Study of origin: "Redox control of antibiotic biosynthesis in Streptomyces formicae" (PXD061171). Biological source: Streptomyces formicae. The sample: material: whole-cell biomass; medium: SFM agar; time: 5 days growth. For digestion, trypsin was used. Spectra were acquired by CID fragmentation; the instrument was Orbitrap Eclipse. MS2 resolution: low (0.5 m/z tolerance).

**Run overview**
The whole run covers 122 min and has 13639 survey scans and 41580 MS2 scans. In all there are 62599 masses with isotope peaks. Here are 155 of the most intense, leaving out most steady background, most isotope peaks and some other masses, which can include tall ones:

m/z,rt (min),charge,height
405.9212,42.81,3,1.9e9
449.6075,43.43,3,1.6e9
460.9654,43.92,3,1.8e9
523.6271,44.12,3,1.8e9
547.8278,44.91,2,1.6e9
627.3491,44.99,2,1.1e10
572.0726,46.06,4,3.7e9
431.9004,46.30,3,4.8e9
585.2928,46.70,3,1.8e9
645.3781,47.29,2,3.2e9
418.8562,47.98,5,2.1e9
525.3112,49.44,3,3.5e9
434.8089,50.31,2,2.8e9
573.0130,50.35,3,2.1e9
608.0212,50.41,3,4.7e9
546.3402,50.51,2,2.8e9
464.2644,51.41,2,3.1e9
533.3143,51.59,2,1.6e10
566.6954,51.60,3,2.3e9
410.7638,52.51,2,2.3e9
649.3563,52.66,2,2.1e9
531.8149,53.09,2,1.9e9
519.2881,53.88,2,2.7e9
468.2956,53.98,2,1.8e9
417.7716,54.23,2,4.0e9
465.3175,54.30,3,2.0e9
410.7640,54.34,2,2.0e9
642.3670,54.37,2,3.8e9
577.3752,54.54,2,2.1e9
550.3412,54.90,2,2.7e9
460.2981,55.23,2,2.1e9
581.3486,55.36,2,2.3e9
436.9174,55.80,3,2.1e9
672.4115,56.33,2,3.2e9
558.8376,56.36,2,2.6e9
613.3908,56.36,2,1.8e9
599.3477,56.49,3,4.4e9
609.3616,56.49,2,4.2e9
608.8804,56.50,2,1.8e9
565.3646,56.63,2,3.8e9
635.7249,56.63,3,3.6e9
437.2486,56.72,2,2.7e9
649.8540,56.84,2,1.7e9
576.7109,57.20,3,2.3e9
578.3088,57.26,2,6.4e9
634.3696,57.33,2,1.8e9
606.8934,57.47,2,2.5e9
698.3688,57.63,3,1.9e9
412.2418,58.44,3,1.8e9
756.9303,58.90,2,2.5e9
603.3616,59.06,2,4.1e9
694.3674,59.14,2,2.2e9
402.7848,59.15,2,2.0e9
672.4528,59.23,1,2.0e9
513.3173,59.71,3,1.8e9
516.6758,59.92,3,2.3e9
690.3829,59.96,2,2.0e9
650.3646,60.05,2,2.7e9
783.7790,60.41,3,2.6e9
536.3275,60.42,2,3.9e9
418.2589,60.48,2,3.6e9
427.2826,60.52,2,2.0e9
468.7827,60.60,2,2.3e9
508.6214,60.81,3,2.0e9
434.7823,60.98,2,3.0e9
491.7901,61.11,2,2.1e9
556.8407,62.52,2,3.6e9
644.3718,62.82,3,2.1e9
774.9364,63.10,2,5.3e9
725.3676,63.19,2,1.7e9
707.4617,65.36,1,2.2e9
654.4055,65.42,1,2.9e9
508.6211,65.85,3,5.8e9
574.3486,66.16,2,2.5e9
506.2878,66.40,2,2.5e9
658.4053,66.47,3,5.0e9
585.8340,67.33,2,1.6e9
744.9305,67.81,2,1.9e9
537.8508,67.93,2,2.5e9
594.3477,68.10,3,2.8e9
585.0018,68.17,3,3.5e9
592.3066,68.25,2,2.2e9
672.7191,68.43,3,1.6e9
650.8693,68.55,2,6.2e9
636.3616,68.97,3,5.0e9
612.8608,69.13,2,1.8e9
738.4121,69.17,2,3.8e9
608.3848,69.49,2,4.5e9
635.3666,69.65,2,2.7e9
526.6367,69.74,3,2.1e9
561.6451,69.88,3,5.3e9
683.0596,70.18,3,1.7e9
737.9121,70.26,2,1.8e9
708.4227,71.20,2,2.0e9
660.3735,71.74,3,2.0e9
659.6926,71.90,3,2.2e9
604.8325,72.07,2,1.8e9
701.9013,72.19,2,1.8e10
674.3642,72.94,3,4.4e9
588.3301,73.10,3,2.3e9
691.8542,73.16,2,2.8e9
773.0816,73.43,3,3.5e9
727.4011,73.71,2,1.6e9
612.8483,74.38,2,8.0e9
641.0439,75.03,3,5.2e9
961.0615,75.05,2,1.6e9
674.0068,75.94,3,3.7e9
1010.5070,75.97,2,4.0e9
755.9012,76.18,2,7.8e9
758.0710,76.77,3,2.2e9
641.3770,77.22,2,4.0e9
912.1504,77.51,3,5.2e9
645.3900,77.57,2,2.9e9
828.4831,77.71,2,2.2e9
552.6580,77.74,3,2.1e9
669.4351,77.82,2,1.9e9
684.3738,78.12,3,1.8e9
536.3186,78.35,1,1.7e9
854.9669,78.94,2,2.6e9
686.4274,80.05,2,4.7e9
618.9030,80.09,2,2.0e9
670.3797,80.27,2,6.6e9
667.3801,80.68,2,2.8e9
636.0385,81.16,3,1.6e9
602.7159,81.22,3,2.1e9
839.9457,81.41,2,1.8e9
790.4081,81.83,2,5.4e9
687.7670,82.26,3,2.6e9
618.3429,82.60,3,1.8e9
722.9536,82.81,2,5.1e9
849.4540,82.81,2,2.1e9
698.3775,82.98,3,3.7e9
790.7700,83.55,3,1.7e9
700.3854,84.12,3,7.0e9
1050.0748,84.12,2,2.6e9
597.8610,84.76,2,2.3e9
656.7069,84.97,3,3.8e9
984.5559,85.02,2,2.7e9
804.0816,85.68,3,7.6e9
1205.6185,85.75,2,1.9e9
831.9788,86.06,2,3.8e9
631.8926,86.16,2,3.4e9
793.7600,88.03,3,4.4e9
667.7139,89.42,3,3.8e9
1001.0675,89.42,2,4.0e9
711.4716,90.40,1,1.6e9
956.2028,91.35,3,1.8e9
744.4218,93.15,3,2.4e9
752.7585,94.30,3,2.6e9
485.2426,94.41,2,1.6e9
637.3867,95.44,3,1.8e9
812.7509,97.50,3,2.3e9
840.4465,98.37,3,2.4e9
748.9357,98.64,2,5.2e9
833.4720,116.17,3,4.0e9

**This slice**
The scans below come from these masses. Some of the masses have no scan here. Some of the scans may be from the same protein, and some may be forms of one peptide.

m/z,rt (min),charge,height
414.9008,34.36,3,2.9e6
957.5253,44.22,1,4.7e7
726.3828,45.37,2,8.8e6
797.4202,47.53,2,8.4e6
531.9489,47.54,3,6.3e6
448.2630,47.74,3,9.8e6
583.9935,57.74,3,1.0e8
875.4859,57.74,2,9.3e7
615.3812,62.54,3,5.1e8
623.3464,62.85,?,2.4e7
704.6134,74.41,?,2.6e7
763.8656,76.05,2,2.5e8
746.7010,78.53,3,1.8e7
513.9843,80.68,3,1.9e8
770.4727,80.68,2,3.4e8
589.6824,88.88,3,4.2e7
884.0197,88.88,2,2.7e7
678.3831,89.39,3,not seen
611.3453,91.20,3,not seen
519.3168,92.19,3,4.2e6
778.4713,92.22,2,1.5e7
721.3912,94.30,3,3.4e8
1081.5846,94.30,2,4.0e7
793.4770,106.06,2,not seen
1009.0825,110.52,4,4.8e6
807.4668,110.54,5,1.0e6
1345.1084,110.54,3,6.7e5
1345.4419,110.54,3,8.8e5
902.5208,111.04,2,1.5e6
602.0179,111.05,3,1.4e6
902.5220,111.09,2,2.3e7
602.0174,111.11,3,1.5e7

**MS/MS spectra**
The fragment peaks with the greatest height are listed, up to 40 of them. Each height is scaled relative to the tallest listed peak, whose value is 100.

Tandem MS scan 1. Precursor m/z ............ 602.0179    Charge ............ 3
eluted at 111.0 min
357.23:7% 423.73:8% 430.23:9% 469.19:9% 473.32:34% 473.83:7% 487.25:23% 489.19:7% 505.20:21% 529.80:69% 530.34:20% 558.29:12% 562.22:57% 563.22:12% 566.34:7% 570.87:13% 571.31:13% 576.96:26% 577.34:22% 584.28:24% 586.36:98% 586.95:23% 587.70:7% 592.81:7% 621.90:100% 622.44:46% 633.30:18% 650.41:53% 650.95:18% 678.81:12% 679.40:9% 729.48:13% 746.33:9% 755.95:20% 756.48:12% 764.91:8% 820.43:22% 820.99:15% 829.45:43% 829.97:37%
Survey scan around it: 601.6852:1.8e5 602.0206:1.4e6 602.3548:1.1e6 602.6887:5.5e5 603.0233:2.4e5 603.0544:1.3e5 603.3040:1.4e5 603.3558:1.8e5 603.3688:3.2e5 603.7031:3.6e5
Top hit: (tmtpro)-TVDLLVLLAGGTAEAG
Est. probability: 90%
Protein: Phenylalanine--tRNA ligase beta subunit (pheT, A0A291Q3X9)
Annotation: 423.73 b5 2+; 487.25 b2-H2O or y6-H2O; 505.20 y6; 562.22 y7; 563.22 y7 isotope; 586.36 b8 2+; 621.90 b9 2+; 633.30 y8; 650.41 b10 2+; 678.81 b11 2+; 729.48 b12 2+; 746.33 y9; 755.95 b13-H2O 2+; 764.91 b13 2+; 820.43 b14-H2O 2+; 829.45 b14 2+

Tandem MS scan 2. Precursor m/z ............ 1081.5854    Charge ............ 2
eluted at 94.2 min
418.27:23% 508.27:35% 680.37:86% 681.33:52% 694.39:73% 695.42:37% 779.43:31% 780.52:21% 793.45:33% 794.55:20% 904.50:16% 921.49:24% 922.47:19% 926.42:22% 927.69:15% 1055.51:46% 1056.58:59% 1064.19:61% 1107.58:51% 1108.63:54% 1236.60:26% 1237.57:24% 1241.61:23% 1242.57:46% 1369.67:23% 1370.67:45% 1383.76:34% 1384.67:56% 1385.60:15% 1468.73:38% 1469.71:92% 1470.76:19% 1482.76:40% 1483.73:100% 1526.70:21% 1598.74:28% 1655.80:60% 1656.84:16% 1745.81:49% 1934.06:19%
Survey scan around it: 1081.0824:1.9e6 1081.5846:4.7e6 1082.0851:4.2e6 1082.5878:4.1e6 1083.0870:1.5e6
Top hit: (tmtpro)-LFDVFEGEQVGEGK(tmtpro)
Est. probability: 99%
Protein: Phenylalanine--tRNA ligase beta subunit (pheT, A0A291Q3X9)
Annotation: 418.27 b1; 508.27 y2; 680.37 b3; 694.39 y4; 695.42 y4 isotope; 779.43 b4; 793.45 y5; 794.55 y5 isotope; 904.50 y6-NH3; 921.49 y6; 926.42 b5; 1055.51 b6; 1107.58 y8; 1236.60 y9; 1237.57 y9 isotope; 1241.61 b8; 1369.67 b9; 1383.76 y10; 1468.73 b10; 1482.76 y11

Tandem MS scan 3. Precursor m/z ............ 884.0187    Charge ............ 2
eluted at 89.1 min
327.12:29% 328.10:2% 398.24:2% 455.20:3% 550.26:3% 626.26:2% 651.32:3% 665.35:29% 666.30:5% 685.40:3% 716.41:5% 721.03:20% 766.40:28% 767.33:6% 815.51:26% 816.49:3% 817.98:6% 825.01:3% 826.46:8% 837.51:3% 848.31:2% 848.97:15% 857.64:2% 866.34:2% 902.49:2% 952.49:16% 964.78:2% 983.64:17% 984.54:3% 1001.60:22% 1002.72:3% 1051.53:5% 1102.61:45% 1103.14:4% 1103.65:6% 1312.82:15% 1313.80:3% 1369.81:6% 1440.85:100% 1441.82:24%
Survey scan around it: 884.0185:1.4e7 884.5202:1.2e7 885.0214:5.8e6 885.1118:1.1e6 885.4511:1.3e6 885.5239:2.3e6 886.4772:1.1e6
Top hit: (tmtpro)-AGLAVVSVTPLGAPNP
Est. probability: 99%
Protein: O-methyltransferase, family 2 (KY5_6801, A0A291QJB7)
Annotation: 327.12 y3; 398.24 y4; 455.20 y5; 550.26 y6-H2O; 665.35 y7; 666.30 y7 isotope; 716.41 b5; 766.40 y8; 767.33 y8 isotope; 815.51 b6; 816.49 b6 isotope; 902.49 b7; 952.49 y10; 983.64 b8-H2O; 984.54 b8-H2O isotope; 1001.60 b8; 1002.72 b8 isotope; 1051.53 y11; 1102.61 b9; 1312.82 b11; 1313.80 b11 isotope; 1369.81 b12; 1440.85 b13; 1441.82 b13 isotope

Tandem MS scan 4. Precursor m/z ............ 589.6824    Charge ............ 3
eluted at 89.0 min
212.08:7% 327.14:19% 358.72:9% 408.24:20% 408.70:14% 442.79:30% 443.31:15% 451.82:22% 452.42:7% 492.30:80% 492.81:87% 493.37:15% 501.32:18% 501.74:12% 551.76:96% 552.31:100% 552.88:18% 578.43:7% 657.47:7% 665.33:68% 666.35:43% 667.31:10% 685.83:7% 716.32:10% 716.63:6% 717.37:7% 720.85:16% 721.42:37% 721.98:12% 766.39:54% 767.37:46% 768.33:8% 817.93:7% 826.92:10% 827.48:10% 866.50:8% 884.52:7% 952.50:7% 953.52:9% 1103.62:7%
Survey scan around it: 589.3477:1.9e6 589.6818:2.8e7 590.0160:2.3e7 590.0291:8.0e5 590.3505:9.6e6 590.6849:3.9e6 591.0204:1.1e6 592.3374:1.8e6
Same neutral mass as scan 3, in a different charge state and at about the same time. Shared peaks include scan 3's b5, y3, y7, y8 and y10.
Top hit: (tmtpro)-AGLAVVSVTPLGAPNP
Est. probability: 90%
Protein: O-methyltransferase, family 2 (KY5_6801, A0A291QJB7)
Annotation: 212.08 y2-H2O; 327.14 y3; 358.72 b5 2+; 408.24 b6 2+; 451.82 b7 2+; 492.30 b8-H2O 2+; 501.32 b8 2+; 552.31 b9 2+; 665.33 y7; 685.83 b12 2+; 716.32 b5; 721.42 b13 2+; 766.39 y8; 826.92 b15 2+; 884.52 b7-H2O; 952.50 y10

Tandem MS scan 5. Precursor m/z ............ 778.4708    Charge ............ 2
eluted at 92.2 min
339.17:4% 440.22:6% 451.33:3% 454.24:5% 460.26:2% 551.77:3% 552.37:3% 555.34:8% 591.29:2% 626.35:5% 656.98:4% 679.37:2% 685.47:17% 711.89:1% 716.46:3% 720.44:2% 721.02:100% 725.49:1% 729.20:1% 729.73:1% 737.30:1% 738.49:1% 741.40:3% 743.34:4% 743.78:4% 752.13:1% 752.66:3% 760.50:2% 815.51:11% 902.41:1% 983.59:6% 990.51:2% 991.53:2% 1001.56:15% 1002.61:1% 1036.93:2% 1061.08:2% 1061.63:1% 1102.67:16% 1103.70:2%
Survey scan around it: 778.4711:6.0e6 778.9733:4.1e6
Relative to scan 3, the neutral mass is about 211.10 Da lighter. The peaks in common include that scan's b5, b6, b8 and b9. Moved by the same mass: scan 3's y7 to 454.24 (y5 here), y8 to 555.34 (y6 here), y10 to 741.40 (y8 here).
Top hit: (tmtpro)-AGLAVVSVTPLGAP
Est. probability: 90%
Protein: O-methyltransferase, family 2 (KY5_6801, A0A291QJB7)
Annotation: 339.17 y4-H2O; 454.24 y5; 555.34 y6; 716.46 b5; 741.40 y8; 815.51 b6; 983.59 b8-H2O; 1001.56 b8; 1002.61 b8 isotope; 1102.67 b9; 1103.70 b9 isotope

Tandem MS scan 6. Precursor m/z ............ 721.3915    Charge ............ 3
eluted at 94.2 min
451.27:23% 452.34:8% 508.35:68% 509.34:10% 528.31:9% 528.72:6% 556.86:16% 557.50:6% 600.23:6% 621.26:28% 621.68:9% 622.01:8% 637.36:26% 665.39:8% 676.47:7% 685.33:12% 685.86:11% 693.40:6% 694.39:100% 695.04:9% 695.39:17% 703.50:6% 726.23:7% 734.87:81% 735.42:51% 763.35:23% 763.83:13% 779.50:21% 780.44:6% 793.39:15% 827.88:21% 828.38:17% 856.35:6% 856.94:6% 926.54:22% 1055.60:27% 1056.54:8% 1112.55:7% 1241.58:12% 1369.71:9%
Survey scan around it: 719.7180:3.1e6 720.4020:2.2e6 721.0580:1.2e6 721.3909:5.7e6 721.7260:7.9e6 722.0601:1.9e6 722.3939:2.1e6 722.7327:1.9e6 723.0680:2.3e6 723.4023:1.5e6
The same neutral mass as scan 2, at another charge and at about the same time. Shared peaks include that scan's b4, b5, b6, b8, b9, y2, y4 and y5.
Top hit: (tmtpro)-LFDVFEGEQVGEGK(tmtpro)
Est. probability: 99%
Protein: Phenylalanine--tRNA ligase beta subunit (pheT, A0A291Q3X9)
Annotation: 451.27 y1; 452.34 y1 isotope; 508.35 y2; 509.34 y2 isotope; 528.31 b6 2+; 556.86 b7 2+; 621.26 b8 2+; 637.36 y3; 685.33 b9 2+; 694.39 y4; 734.87 b10 2+; 763.35 b11 2+; 779.50 b4; 780.44 b4 isotope; 793.39 y5; 827.88 b12 2+; 856.35 b13 2+; 926.54 b5; 1055.60 b6; 1056.54 b6 isotope; 1112.55 b7; 1241.58 b8; 1369.71 b9

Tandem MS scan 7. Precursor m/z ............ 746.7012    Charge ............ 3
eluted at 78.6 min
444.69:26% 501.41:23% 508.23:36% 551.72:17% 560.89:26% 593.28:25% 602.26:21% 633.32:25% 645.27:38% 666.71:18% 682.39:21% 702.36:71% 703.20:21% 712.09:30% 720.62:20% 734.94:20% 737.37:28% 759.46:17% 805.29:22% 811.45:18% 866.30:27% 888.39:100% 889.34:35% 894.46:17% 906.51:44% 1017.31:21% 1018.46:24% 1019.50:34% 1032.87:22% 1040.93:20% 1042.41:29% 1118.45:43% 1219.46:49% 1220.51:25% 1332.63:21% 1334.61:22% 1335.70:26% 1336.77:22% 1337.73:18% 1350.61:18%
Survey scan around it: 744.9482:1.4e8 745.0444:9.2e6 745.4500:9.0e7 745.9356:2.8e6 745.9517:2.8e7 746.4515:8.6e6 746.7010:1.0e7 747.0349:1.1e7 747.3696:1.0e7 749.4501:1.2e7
Top hit: (tmtpro)-EQGWTITTEWGHGFER
Est. probability: 99%
Protein: WW domain-containing protein (KY5_1983c, A0A291Q5I4)
Annotation: 508.23 y4; 560.89 b7 2+; 645.27 y5; 666.71 y11 2+ or b9-H2O 2+; 702.36 y6; 703.20 y6 isotope; 805.29 b4; 866.30 b12 2+; 888.39 y7; 889.34 y7 isotope; 906.51 b5; 1017.31 y8; 1019.50 b6; 1032.87 b15 2+; 1118.45 y9; 1219.46 y10; 1220.51 y10 isotope; 1332.63 y11; 1350.61 b9

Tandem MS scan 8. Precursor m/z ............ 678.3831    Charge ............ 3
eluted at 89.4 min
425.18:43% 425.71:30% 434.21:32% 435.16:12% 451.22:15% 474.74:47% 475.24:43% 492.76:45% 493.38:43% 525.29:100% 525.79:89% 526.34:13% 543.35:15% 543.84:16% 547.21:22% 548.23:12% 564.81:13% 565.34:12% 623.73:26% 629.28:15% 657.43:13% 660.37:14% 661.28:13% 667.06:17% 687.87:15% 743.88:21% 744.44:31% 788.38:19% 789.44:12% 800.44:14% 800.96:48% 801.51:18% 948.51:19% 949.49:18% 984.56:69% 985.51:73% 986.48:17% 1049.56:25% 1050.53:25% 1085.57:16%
Top hit: (tmtpro)-APGTFAVTPVGALLDSGR
Est. probability: 90%
Protein: O-methyltransferase, family 2 (KY5_6801, A0A291QJB7)
Annotation: 434.21 y4; 435.16 y4 isotope; 492.76 y10 2+; 543.35 y11 2+; 547.21 y5; 564.81 b9-H2O 2+; 660.37 y6; 687.87 b12 2+; 788.38 y8; 789.44 y8 isotope; 800.96 b14 2+; 948.51 b7; 984.56 y10; 1049.56 b8; 1085.57 y11

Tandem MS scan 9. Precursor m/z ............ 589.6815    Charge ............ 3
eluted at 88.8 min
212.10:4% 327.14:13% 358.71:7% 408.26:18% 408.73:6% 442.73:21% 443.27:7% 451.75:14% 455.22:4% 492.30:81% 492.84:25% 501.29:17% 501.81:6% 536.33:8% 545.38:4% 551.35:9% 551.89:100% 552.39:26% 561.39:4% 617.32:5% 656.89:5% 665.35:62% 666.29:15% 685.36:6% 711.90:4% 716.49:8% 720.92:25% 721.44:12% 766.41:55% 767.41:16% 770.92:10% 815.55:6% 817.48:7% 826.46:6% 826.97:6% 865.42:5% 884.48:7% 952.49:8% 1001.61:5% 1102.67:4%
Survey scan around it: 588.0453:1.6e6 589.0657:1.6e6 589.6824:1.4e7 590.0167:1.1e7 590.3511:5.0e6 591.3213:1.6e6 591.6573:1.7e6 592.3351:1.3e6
The same neutral mass as scan 3, in a different charge state and at about the same time. Recurring here: scan 3's b6, b8, b9, y3, y5, y7, y8 and y10.
Top hit: (tmtpro)-AGLAVVSVTPLGAPNP
Est. probability: 99%
Protein: O-methyltransferase, family 2 (KY5_6801, A0A291QJB7)
Annotation: 212.10 y2-H2O; 327.14 y3; 408.26 b6 2+; 451.75 b7 2+; 455.22 y5; 492.30 b8-H2O 2+; 501.29 b8 2+; 551.89 b9 2+; 617.32 b4; 656.89 b11 2+; 665.35 y7; 666.29 y7 isotope; 685.36 b12 2+; 711.90 b13-H2O 2+; 716.49 b5; 720.92 b13 2+; 766.41 y8; 767.41 y8 isotope; 815.55 b6; 817.48 b15-H2O 2+; 826.46 b15 2+; 865.42 y9; 884.48 b7-H2O; 952.49 y10; 1001.61 b8; 1102.67 b9

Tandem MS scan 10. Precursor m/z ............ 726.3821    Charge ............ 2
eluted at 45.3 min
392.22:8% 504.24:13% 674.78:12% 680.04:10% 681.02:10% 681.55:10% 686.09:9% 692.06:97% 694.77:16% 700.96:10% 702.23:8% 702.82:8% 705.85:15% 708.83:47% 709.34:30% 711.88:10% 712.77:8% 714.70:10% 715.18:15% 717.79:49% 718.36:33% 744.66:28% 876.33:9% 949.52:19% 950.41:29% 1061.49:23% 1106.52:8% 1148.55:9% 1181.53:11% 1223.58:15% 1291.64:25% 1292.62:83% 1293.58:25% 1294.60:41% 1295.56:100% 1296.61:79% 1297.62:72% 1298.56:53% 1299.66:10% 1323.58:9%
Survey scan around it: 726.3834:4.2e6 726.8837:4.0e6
Top hit: (tmtpro)-SGQC(cam)LVSSGPR
Est. probability: 45%
Protein: Putative oxidoreductase (Putative secreted protein) (KY5_7082, A0A291QJV4), if the peptide is right
Annotation: 392.22 b1; 709.34 a4; 715.18 y7; 717.79 precursor-H2O 2+; 718.36 precursor-NH3 2+; 949.52 b6; 1106.52 b8-NH3

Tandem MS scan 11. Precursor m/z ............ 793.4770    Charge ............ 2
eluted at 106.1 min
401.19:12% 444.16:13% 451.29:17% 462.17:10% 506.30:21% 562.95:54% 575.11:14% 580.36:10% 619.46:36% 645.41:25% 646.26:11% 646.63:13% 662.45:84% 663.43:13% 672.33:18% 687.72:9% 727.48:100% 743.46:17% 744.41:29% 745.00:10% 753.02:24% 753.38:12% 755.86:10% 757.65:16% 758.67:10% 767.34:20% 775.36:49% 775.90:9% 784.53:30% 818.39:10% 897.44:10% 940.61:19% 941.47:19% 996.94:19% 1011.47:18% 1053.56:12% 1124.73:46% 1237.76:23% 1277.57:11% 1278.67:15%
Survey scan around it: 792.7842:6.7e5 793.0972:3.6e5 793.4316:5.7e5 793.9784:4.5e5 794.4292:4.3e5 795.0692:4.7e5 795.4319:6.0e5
Top hit: (tmtpro)-LNIPVVAILDTN
Est. probability: 99%
Protein: Small ribosomal subunit protein uS2 (rpsB, A0A291QG86)
Annotation: 444.16 y4-H2O; 462.17 y4; 575.11 y5; 645.41 b3; 646.26 y6; 784.53 precursor-H2O 2+; 940.61 b6; 941.47 y9; 1011.47 b7; 1124.73 b8; 1237.76 b9

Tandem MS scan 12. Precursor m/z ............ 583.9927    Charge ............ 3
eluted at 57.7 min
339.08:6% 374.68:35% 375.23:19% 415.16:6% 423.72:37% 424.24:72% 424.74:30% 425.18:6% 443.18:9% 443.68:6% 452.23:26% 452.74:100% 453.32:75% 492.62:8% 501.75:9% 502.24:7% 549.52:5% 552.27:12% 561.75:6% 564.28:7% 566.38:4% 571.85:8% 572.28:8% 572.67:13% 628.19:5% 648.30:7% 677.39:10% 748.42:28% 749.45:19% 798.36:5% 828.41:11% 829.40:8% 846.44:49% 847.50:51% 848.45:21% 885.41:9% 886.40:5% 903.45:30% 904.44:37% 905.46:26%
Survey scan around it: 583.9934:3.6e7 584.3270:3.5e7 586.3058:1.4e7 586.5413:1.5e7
Top hit: (tmtpro)-STALAVGPTGTDVTR
Est. probability: 99%
Protein: Putative oxidoreductase (Putative secreted protein) (KY5_7082, A0A291QJV4)
Annotation: 375.23 y3; 423.72 y8 2+; 443.18 y9-H2O 2+; 452.23 y9 2+; 502.24 y10 2+; 552.27 b9 2+; 564.28 b3; 648.30 y6; 677.39 b4; 748.42 b5; 828.41 y8-H2O; 846.44 y8; 847.50 b6; 848.45 b6 isotope; 885.41 y9-H2O; 903.45 y9; 904.44 b7; 905.46 b7 isotope

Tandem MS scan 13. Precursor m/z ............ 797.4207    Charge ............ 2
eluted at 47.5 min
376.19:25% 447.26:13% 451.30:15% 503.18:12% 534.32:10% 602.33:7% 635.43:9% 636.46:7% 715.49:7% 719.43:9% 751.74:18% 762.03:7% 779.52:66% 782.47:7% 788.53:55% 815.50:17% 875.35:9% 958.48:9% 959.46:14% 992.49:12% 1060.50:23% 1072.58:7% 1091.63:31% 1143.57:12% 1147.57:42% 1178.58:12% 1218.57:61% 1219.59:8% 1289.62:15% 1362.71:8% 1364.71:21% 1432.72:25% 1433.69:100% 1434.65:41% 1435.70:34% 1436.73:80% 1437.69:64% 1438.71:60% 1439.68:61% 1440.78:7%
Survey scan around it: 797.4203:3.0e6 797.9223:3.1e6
Top hit: (tmtpro)-AASGQC(cam)LVSSGPR
Est. probability: 99%
Protein: Putative oxidoreductase (Putative secreted protein) (KY5_7082, A0A291QJV4)
Annotation: 376.19 b1; 447.26 b2; 503.18 y5; 534.32 b3; 602.33 y6; 715.49 y7; 719.43 b5; 788.53 precursor-H2O 2+; 875.35 y8; 992.49 b7; 1060.50 y10; 1091.63 b8; 1147.57 y11; 1178.58 b9; 1218.57 y12; 1219.59 y12 isotope

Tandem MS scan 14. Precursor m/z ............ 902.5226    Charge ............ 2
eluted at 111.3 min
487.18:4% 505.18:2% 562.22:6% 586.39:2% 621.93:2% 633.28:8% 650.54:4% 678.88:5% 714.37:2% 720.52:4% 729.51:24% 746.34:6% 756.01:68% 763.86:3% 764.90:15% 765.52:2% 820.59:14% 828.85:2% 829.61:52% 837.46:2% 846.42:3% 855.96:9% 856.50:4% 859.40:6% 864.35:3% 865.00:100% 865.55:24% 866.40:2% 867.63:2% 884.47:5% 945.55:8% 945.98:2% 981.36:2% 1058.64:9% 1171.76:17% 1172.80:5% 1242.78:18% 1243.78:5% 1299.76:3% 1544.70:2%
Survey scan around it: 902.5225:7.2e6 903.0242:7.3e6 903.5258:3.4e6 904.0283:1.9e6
The same neutral mass as scan 1, in a different charge state and at about the same time. Shared peaks include scan 1's y6, y7, y8 and y9.
Top hit: (tmtpro)-TVDLLVLLAGGTAEAG
Est. probability: 90%
Protein: Phenylalanine--tRNA ligase beta subunit (pheT, A0A291Q3X9)
Annotation: 505.18 y6; 562.22 y7; 633.28 y8; 746.34 y9; 846.42 b5; 859.40 y10; 945.55 b6; 1058.64 b7; 1171.76 b8; 1172.80 b8 isotope; 1242.78 b9; 1243.78 b9 isotope

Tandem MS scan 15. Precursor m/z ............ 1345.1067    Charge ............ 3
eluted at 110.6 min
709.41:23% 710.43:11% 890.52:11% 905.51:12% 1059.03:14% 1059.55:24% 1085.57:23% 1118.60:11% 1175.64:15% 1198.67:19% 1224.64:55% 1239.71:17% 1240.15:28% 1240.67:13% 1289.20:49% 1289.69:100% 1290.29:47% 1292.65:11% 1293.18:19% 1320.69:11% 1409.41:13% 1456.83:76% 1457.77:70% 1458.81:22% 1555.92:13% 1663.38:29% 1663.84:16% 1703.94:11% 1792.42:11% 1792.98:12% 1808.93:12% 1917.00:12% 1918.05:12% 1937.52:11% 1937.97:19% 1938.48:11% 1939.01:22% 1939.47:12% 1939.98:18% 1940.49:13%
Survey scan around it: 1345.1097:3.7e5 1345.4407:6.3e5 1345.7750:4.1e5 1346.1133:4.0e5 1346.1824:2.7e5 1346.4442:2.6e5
Top hit: (tmtpro)-ISGFPVATQDVALVVDK(tmtpro)EVPAAVVEYYLK(tmtpro)
Est. probability: 90%
Protein: Phenylalanine--tRNA ligase beta subunit (pheT, A0A291Q3X9)
Annotation: 709.41 b4; 710.43 b4 isotope; 890.52 y4; 905.51 b6; 1059.03 y13 2+; 1118.60 y6; 1175.64 b17 2+; 1240.15 b18 2+; 1289.69 b19 2+; 1292.65 a10; 1320.69 b10; 1456.83 y10; 1457.77 y10 isotope; 1555.92 y11; 1663.38 y25 2+; 1792.42 b28 2+; 1808.93 y28 2+; 1917.00 b16; 1918.05 b16 isotope

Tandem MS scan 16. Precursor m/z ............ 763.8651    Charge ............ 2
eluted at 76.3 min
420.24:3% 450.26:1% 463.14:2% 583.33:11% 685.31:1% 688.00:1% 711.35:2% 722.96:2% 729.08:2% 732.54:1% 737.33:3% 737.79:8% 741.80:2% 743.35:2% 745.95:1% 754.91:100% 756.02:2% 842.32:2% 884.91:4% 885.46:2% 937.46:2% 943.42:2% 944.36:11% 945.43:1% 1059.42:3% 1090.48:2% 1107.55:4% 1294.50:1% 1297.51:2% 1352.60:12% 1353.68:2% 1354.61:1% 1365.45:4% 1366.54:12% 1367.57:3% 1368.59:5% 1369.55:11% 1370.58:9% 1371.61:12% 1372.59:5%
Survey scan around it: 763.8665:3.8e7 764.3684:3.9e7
Top hit: (tmtpro)-YDC(cam)VTFFDR
Est. probability: 99%
Protein: Putative oxidoreductase (Putative secreted protein) (KY5_7082, A0A291QJV4)
Annotation: 420.24 y3-NH3; 583.33 b2; 743.35 b3; 754.91 precursor-H2O 2+; 943.42 b5; 944.36 y7; 945.43 y7 isotope; 1059.42 y8; 1090.48 b6; 1352.60 b8; 1353.68 b8 isotope

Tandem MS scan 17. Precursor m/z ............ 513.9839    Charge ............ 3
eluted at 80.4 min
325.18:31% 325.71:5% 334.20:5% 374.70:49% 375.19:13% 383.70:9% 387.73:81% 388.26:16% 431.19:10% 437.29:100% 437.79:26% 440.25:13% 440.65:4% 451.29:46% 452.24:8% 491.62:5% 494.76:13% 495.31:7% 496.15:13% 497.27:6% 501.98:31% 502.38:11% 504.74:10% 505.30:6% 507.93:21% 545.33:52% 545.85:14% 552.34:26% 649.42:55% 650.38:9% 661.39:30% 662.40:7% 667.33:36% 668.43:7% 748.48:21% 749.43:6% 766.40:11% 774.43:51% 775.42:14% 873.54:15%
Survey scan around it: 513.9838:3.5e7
Top hit: (tmtpro)-AVWIVDTK(tmtpro)
Est. probability: 99%
Protein: Small ribosomal subunit protein uS2 (rpsB, A0A291QG86)
Annotation: 334.20 y3 2+; 375.19 y4-NH3 2+ or y4-H2O 2+; 383.70 y4 2+; 387.73 b4 2+; 431.19 y5-H2O 2+; 437.29 b5 2+; 440.25 y5 2+; 451.29 y1; 452.24 y1 isotope; 494.76 b6 2+; 507.93 precursor-H2O 3+; 545.33 b7 2+; 552.34 y2; 661.39 b3; 662.40 b3 isotope; 667.33 y3; 668.43 y3 isotope; 766.40 y4; 774.43 b4; 775.42 b4 isotope; 873.54 b5

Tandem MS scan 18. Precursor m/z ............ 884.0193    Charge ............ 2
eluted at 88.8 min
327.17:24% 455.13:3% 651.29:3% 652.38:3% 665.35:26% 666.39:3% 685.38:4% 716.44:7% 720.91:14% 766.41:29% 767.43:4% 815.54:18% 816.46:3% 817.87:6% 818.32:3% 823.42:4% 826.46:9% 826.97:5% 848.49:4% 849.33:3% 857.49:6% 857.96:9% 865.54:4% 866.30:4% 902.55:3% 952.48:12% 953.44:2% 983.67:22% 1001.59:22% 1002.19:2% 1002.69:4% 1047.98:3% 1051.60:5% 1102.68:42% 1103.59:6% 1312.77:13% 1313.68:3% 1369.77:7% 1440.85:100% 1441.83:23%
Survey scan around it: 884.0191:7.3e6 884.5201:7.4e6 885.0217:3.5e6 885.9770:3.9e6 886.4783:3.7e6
The same precursor as scan 3 and at about the same time. Recurring here: scan 3's b12, b13, y3, y5, y7, y8, y10 and y11.
Top hit: (tmtpro)-AGLAVVSVTPLGAPNP
Est. probability: 99%
Protein: O-methyltransferase, family 2 (KY5_6801, A0A291QJB7)
Annotation: 327.17 y3; 455.13 y5; 665.35 y7; 666.39 y7 isotope; 716.44 b5; 766.41 y8; 767.43 y8 isotope; 815.54 b6; 816.46 b6 isotope; 848.49 y9-NH3; 849.33 y9-NH3 isotope; 865.54 y9; 902.55 b7; 952.48 y10; 953.44 y10 isotope; 983.67 b8-H2O; 1001.59 b8; 1051.60 y11; 1102.68 b9; 1103.59 b9 isotope; 1312.77 b11; 1313.68 b11 isotope; 1369.77 b12; 1440.85 b13; 1441.83 b13 isotope

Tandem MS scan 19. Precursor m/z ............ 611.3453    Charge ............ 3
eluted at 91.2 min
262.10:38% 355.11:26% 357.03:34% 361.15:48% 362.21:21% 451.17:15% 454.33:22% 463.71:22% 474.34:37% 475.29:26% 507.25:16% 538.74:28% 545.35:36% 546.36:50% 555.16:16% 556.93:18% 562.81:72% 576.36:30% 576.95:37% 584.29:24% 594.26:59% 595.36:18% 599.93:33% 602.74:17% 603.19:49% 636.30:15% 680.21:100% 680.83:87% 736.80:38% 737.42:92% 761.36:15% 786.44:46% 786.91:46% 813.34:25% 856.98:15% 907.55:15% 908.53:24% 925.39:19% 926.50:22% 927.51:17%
Top hit: no reliable match

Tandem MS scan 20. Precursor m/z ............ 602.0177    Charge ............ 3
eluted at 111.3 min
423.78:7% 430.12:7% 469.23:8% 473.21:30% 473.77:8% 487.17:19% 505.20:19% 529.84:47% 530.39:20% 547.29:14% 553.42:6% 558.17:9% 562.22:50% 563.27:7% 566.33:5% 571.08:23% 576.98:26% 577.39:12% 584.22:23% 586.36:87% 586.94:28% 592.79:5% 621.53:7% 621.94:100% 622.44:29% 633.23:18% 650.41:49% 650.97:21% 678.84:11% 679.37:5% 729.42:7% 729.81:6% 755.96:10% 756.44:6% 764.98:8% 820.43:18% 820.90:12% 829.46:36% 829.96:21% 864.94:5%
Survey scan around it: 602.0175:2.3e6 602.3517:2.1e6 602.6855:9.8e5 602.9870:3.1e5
Same precursor as scan 1 and at about the same time. Shared peaks include scan 1's b9 2+, b10 2+, b11 2+, b12 2+, b13 2+, b14 2+, y7 and y8.
Top hit: (tmtpro)-TVDLLVLLAGGTAEAG
Est. probability: 60%
Protein: Phenylalanine--tRNA ligase beta subunit (pheT, A0A291Q3X9), if the peptide is right
Annotation: 430.12 y5-H2O; 487.17 y6-H2O or b2-H2O; 505.20 y6 or b2; 529.84 b7 2+; 562.22 y7; 563.27 y7 isotope; 577.39 b8-H2O 2+; 586.36 b8 2+; 621.94 b9 2+; 633.23 y8; 650.41 b10 2+; 678.84 b11 2+; 729.42 b12 2+; 755.96 b13-H2O 2+; 764.98 b13 2+; 820.43 b14-H2O 2+; 829.46 b14 2+; 864.94 b15 2+

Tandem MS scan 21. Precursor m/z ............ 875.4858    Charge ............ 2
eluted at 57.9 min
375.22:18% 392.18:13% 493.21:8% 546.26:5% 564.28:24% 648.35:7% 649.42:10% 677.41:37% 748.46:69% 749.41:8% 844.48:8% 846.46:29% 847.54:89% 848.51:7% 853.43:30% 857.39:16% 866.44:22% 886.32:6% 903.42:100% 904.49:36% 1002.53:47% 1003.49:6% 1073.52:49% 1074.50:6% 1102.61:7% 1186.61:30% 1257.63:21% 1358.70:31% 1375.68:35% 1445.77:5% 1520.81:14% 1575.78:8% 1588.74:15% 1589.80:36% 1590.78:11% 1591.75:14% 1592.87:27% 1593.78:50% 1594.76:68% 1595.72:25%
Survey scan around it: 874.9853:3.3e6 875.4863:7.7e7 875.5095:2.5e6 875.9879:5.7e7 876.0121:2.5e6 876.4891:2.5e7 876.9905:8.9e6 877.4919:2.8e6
Same neutral mass as scan 12, in a different charge state and at about the same time. Shared peaks include that scan's b3, b4, b5, b6, y3, y6, y8 and y9.
Top hit: (tmtpro)-STALAVGPTGTDVTR
Est. probability: 99%
Protein: Putative oxidoreductase (Putative secreted protein) (KY5_7082, A0A291QJV4)
Annotation: 375.22 y3; 392.18 b1; 493.21 b2; 546.26 b3-H2O; 564.28 b3; 648.35 y6; 649.42 a4; 677.41 b4; 748.46 b5; 846.46 y8; 847.54 b6; 848.51 b6 isotope; 866.44 precursor-H2O 2+; 886.32 y9-NH3; 903.42 y9; 1002.53 y10; 1003.49 y10 isotope; 1073.52 y11; 1074.50 y11 isotope; 1102.61 b9; 1186.61 y12; 1257.63 y13; 1358.70 y14; 1375.68 b12; 1575.78 b14

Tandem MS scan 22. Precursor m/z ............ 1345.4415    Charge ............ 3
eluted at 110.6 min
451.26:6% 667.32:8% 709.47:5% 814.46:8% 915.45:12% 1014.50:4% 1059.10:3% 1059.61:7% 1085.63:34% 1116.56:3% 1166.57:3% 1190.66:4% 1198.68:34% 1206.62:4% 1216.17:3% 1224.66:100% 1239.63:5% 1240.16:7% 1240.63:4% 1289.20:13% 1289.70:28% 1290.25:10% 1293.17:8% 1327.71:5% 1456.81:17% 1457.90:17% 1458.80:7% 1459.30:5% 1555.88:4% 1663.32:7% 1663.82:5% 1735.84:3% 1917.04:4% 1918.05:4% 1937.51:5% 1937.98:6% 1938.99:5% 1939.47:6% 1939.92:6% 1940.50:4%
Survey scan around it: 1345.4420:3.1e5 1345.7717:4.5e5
Top hit: (tmtpro)-ISGFPVATQDVALVVDK(tmtpro)EVPAAVVEYYLK(tmtpro) at M+1
Est. probability: 65%
Alternative assignments: (tmtpro)-ISGFPVATQ(deam)DVALVVDK(tmtpro)EVPAAVVEYYLK(tmtpro) - 25%
Deamidation and a 13C precursor both add about 1 Da.
Protein: Phenylalanine--tRNA ligase beta subunit (pheT, A0A291Q3X9)
Annotation, assuming the first: 451.26 y1; 1059.10 y13 2+; 1116.56 y14 2+; 1239.63 b18 2+; 1289.70 b19 2+; 1456.81 y10; 1457.90 b23 2+; 1555.88 y11; 1663.32 y25 2+; 1917.04 b16; 1918.05 b16 isotope

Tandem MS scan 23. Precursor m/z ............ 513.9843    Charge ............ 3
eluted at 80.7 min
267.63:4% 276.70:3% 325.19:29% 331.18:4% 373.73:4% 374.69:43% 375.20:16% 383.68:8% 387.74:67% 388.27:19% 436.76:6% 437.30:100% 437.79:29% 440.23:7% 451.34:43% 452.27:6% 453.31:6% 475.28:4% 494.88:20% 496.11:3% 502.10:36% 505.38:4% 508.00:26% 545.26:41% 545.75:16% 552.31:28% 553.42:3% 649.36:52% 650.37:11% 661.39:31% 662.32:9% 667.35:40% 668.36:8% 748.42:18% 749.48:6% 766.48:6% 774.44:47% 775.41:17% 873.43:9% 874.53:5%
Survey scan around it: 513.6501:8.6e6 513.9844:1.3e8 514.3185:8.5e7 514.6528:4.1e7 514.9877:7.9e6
The same precursor as scan 17 and at about the same time. The peaks in common include that scan's b6 2+, b7 2+, y1, y2, y3, y4, y4 2+ and y5 2+.
Top hit: (tmtpro)-AVWIVDTK(tmtpro)
Est. probability: 99%
Protein: Small ribosomal subunit protein uS2 (rpsB, A0A291QG86)
Annotation: 276.70 y2 2+; 375.20 y4-NH3 2+ or y4-H2O 2+; 383.68 y4 2+; 387.74 b4 2+; 437.30 b5 2+; 440.23 y5 2+; 451.34 y1; 452.27 y1 isotope; 475.28 b2; 494.88 b6 2+; 508.00 precursor-H2O 3+; 545.26 b7 2+; 552.31 y2; 553.42 y2 isotope; 649.36 y3-H2O; 661.39 b3; 662.32 b3 isotope; 667.35 y3; 668.36 y3 isotope; 748.42 y4-H2O; 749.48 y4-H2O isotope; 766.48 y4; 774.44 b4; 775.41 b4 isotope; 873.43 b5; 874.53 b5 isotope

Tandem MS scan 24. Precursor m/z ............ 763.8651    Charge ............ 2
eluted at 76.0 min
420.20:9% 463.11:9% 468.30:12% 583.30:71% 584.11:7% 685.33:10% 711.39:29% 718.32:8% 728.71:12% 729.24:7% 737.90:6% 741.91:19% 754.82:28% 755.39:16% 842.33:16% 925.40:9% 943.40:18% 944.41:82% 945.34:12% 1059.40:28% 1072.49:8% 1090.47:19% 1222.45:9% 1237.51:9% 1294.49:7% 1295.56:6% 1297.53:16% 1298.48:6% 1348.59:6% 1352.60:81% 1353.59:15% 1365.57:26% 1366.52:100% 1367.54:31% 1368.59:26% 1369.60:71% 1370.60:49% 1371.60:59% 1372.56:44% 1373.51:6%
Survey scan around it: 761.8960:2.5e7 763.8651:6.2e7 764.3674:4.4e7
The same precursor as scan 16 and at about the same time. Shared peaks include scan 16's b2, b5, b6, b8, y7 and y8.
Top hit: (tmtpro)-YDC(cam)VTFFDR
Est. probability: 99%
Protein: Putative oxidoreductase (Putative secreted protein) (KY5_7082, A0A291QJV4)
Annotation: 420.20 y3-NH3; 468.30 b1; 583.30 b2; 584.11 b2 isotope; 685.33 y5; 754.82 precursor-H2O 2+; 842.33 b4; 925.40 b5-H2O; 943.40 b5; 944.41 y7; 945.34 y7 isotope; 1059.40 y8; 1072.49 b6-H2O; 1090.47 b6; 1237.51 b7; 1352.60 b8; 1353.59 b8 isotope

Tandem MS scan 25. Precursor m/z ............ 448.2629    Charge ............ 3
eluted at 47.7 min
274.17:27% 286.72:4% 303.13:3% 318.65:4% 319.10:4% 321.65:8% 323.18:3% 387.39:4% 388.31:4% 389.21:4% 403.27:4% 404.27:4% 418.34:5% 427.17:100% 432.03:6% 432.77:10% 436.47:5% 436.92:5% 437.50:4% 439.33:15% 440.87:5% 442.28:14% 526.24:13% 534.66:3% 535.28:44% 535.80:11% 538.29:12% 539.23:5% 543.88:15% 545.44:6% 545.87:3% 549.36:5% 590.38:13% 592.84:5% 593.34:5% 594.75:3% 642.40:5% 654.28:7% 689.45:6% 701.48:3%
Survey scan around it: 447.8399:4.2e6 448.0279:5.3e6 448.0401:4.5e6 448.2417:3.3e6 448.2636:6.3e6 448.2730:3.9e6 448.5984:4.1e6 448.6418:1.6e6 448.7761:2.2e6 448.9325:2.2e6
Top hit: (tmtpro)-ITAVQHDVR
Est. probability: 99%
Protein: Thioredoxin reductase (KY5_7988c, A0A291QNA3)
Annotation: 274.17 y2; 418.34 b1; 442.28 precursor-H2O 3+; 526.24 y4; 535.28 b7 2+; 590.38 b3; 654.28 y5; 689.45 b4

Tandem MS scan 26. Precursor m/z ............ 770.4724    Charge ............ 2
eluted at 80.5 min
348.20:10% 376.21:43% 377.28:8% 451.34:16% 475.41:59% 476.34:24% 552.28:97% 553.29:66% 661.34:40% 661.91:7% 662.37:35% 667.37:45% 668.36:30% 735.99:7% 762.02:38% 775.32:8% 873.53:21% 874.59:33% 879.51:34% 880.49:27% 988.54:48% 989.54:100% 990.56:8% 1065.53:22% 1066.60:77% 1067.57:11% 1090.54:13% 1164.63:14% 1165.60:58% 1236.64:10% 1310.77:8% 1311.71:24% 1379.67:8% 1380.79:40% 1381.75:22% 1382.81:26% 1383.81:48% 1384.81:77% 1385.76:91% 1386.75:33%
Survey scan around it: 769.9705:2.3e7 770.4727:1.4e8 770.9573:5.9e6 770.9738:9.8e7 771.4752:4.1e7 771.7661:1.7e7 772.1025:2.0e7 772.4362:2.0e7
The same neutral mass as scan 17, in a different charge state and at about the same time. The peaks in common include that scan's b3, b5, y1, y2 and y3.
Top hit: (tmtpro)-AVWIVDTK(tmtpro)
Est. probability: 99%
Protein: Small ribosomal subunit protein uS2 (rpsB, A0A291QG86)
Annotation: 348.20 a1; 376.21 b1; 377.28 b1 isotope; 451.34 y1; 475.41 b2; 476.34 b2 isotope; 552.28 y2; 661.34 b3; 667.37 y3; 873.53 b5; 879.51 y5; 988.54 b6; 1065.53 y6; 1164.63 y7

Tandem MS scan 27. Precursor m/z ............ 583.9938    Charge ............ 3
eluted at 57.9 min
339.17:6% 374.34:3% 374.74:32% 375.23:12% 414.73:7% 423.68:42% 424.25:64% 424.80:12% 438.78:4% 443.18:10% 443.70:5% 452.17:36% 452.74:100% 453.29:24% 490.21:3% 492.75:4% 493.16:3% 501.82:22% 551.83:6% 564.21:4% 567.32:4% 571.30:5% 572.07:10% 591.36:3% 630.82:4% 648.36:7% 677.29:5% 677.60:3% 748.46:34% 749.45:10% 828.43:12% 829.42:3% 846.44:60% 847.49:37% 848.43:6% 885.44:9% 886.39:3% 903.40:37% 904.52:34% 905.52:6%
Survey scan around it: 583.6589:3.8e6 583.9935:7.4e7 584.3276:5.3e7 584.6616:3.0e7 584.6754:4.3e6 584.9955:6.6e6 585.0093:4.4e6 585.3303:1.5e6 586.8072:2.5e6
The same neutral mass as scan 21, at another charge and at about the same time. The peaks in common include scan 21's b3, b4, b5, y3, y6, y8 and y9.
Top hit: (tmtpro)-STALAVGPTGTDVTR
Est. probability: 99%
Protein: Putative oxidoreductase (Putative secreted protein) (KY5_7082, A0A291QJV4)
Annotation: 374.74 b5 2+ or y7 2+; 375.23 y3; 414.73 y8-H2O 2+; 423.68 y8 2+; 443.18 y9-H2O 2+; 452.17 y9 2+; 490.21 y4; 551.83 b9 2+; 564.21 b3; 571.30 b10-H2O 2+; 591.36 y5; 630.82 b11 2+; 648.36 y6; 677.29 b4; 748.46 b5; 828.43 y8-H2O; 846.44 y8; 885.44 y9-H2O; 903.40 y9

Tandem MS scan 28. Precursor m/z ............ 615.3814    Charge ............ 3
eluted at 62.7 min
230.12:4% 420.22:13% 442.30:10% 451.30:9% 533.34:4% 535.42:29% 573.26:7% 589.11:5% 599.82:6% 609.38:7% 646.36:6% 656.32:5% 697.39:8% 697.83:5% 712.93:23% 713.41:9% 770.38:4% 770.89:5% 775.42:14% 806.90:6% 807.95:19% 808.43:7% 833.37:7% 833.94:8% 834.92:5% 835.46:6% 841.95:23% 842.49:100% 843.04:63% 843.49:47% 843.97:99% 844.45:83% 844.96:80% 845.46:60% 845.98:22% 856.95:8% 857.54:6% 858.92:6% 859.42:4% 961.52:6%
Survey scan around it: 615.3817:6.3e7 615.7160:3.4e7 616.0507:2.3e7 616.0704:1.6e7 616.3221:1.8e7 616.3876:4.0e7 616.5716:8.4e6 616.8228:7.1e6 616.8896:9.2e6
Top hit: (tmtpro)-DLLEGEK(tmtpro)K(tmtpro)
Est. probability: 90%
Protein: Small ribosomal subunit protein uS2 (rpsB, A0A291QG86)
Annotation: 420.22 b1; 442.30 y2 2+; 451.30 y1; 533.34 b2; 535.42 y4 2+; 599.82 y5 2+; 646.36 b3; 656.32 y6 2+; 697.39 b7 2+; 712.93 y7 2+; 775.42 b4; 961.52 b6

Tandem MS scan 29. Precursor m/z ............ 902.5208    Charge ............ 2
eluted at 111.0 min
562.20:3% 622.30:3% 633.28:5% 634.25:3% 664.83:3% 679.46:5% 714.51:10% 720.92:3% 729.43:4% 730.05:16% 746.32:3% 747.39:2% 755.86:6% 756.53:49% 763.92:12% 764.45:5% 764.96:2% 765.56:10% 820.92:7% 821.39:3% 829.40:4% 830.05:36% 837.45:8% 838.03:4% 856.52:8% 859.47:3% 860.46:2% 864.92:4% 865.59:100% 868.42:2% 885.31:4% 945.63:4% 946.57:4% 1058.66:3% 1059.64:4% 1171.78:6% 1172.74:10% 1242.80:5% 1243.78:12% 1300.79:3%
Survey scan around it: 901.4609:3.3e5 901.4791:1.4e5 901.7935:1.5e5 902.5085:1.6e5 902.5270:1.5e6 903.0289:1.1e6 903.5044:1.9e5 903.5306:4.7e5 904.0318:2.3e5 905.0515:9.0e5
The same precursor as scan 14 and at about the same time. The peaks in common include that scan's b6, b7, b8, b9, y7, y8, y9 and y10.
Top hit: (tmtpro)-TVDLLVLLAGGTAEAG
Est. probability: 85%
Protein: Phenylalanine--tRNA ligase beta subunit (pheT, A0A291Q3X9)
Annotation: 562.20 y7; 633.28 y8; 746.32 y9; 859.47 y10; 945.63 b6; 1058.66 b7; 1171.78 b8; 1242.80 b9

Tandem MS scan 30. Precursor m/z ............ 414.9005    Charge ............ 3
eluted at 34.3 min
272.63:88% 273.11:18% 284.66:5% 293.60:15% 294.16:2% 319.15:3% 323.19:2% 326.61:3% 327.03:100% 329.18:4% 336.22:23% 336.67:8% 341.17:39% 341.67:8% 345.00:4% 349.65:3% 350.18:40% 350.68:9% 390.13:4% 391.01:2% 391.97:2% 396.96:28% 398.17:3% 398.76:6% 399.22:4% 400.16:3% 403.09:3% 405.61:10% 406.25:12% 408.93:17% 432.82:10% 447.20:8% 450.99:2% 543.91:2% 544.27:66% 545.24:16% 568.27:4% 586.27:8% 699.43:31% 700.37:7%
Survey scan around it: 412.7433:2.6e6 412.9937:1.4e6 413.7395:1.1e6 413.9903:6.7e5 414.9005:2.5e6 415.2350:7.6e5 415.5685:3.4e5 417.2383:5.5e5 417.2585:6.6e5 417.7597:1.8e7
Top hit: (tmtpro)-HGSIPGASGR
Est. probability: 98%
Protein: Peptide deformylase (def, A0A291Q1G3)
Annotation: 272.63 y6 2+; 293.60 b3 2+; 319.15 y3; 329.18 y7 2+; 350.18 b4 2+; 390.13 y4; 398.76 b5 2+; 408.93 precursor-H2O 3+; 447.20 y5; 544.27 y6; 545.24 y6 isotope; 568.27 b3-H2O; 586.27 b3; 699.43 b4; 700.37 b4 isotope

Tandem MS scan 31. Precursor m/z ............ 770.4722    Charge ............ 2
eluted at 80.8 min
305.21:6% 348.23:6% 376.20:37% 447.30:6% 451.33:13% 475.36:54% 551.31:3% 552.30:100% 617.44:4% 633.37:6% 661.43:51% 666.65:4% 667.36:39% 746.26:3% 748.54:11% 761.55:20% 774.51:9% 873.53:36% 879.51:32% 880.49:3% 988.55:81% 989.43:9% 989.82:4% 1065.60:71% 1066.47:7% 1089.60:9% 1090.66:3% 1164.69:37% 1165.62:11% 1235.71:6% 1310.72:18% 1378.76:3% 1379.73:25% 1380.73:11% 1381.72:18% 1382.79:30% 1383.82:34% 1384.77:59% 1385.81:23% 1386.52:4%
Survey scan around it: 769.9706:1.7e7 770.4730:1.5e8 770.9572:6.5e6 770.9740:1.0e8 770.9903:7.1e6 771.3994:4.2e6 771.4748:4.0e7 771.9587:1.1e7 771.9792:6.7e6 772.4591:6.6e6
Same neutral mass as scan 17, at another charge and at about the same time. Recurring here: that scan's b3, b4, b5, y1, y2 and y3.
Top hit: (tmtpro)-AVWIVDTK(tmtpro)
Est. probability: 99%
Protein: Small ribosomal subunit protein uS2 (rpsB, A0A291QG86)
Annotation: 348.23 a1; 376.20 b1; 447.30 a2; 451.33 y1; 475.36 b2; 552.30 y2; 633.37 a3; 661.43 b3; 667.36 y3; 761.55 precursor-H2O 2+; 774.51 b4; 873.53 b5; 879.51 y5; 880.49 y5 isotope; 988.55 b6; 989.43 b6 isotope; 1065.60 y6; 1066.47 y6 isotope; 1089.60 b7; 1090.66 b7 isotope; 1164.69 y7; 1165.62 y7 isotope

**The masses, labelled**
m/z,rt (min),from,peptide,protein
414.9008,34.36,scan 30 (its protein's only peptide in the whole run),(tmtpro)-HGSIPGASGR,def (rests on one peptide)
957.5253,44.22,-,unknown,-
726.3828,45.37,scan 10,(tmtpro)-SGQC(cam)LVSSGPR (only a guess),"Putative oxidoreductase (Putative secreted protein) (A0A291QJV4), if the peptide is right"
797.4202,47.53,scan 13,(tmtpro)-AASGQC(cam)LVSSGPR,Putative oxidoreductase (Putative secreted protein) (A0A291QJV4)
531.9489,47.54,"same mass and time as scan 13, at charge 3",(tmtpro)-AASGQC(cam)LVSSGPR,Putative oxidoreductase (Putative secreted protein) (A0A291QJV4)
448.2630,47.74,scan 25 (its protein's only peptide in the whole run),(tmtpro)-ITAVQHDVR,Thioredoxin reductase (A0A291QNA3) (rests on one peptide)
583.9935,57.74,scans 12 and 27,(tmtpro)-STALAVGPTGTDVTR,Putative oxidoreductase (Putative secreted protein) (A0A291QJV4)
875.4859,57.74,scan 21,(tmtpro)-STALAVGPTGTDVTR,Putative oxidoreductase (Putative secreted protein) (A0A291QJV4)
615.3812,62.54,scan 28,(tmtpro)-DLLEGEK(tmtpro)K(tmtpro),rpsB
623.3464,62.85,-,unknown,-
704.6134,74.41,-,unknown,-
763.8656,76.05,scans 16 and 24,(tmtpro)-YDC(cam)VTFFDR,Putative oxidoreductase (Putative secreted protein) (A0A291QJV4)
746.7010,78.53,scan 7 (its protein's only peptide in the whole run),(tmtpro)-EQGWTITTEWGHGFER,WW domain-containing protein (A0A291Q5I4) (rests on one peptide)
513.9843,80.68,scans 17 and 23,(tmtpro)-AVWIVDTK(tmtpro),rpsB
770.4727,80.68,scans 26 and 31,(tmtpro)-AVWIVDTK(tmtpro),rpsB
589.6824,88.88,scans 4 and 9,(tmtpro)-AGLAVVSVTPLGAPNP,"O-methyltransferase, family 2 (A0A291QJB7)"
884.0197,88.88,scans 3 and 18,(tmtpro)-AGLAVVSVTPLGAPNP,"O-methyltransferase, family 2 (A0A291QJB7)"
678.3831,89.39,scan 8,(tmtpro)-APGTFAVTPVGALLDSGR,"O-methyltransferase, family 2 (A0A291QJB7)"
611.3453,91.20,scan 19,unknown,-
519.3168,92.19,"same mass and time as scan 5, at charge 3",(tmtpro)-AGLAVVSVTPLGAP,"O-methyltransferase, family 2 (A0A291QJB7)"
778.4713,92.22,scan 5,(tmtpro)-AGLAVVSVTPLGAP,"O-methyltransferase, family 2 (A0A291QJB7)"
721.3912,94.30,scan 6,(tmtpro)-LFDVFEGEQVGEGK(tmtpro),pheT
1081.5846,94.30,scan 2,(tmtpro)-LFDVFEGEQVGEGK(tmtpro),pheT
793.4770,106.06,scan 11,(tmtpro)-LNIPVVAILDTN,rpsB
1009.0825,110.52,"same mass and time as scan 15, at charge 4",(tmtpro)-ISGFPVATQDVALVVDK(tmtpro)EVPAAVVEYYLK(tmtpro),pheT
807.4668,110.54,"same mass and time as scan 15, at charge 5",(tmtpro)-ISGFPVATQDVALVVDK(tmtpro)EVPAAVVEYYLK(tmtpro),pheT
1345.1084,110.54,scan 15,(tmtpro)-ISGFPVATQDVALVVDK(tmtpro)EVPAAVVEYYLK(tmtpro),pheT
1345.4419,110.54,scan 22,(tmtpro)-ISGFPVATQDVALVVDK(tmtpro)EVPAAVVEYYLK(tmtpro) at M+1 (uncertain),pheT
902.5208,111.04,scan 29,(tmtpro)-TVDLLVLLAGGTAEAG,pheT
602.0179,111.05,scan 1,(tmtpro)-TVDLLVLLAGGTAEAG,pheT
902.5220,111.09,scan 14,(tmtpro)-TVDLLVLLAGGTAEAG,pheT
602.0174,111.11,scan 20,(tmtpro)-TVDLLVLLAGGTAEAG (uncertain),"pheT, if the peptide is right"

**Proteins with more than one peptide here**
- Scans 1, 2, 6, 14, 15, 22 and 29: 3 peptides of Phenylalanine--tRNA ligase beta subunit (pheT, A0A291Q3X9). These scans cover residues 391-406, 741-769 and 781-794 of its 837 residues. Scan 20 may belong here too.
- Scans 3, 4, 5, 8, 9 and 18: 3 peptides of O-methyltransferase, family 2 (KY5_6801, A0A291QJB7). These scans cover residues 76-93 and 320-335 of its 344 residues.
- Scans 11, 17, 23, 26, 28 and 31: 3 peptides of Small ribosomal subunit protein uS2 (rpsB, A0A291QG86). These scans cover residues 161-168, 180-191 and 254-261 of its 307 residues.
- Scans 12, 13, 16, 21, 24 and 27: 3 peptides of Putative oxidoreductase (Putative secreted protein) (KY5_7082, A0A291QJV4). These scans cover residues 153-161, 206-218 and 318-332 of its 372 residues. Scan 10 may belong here too.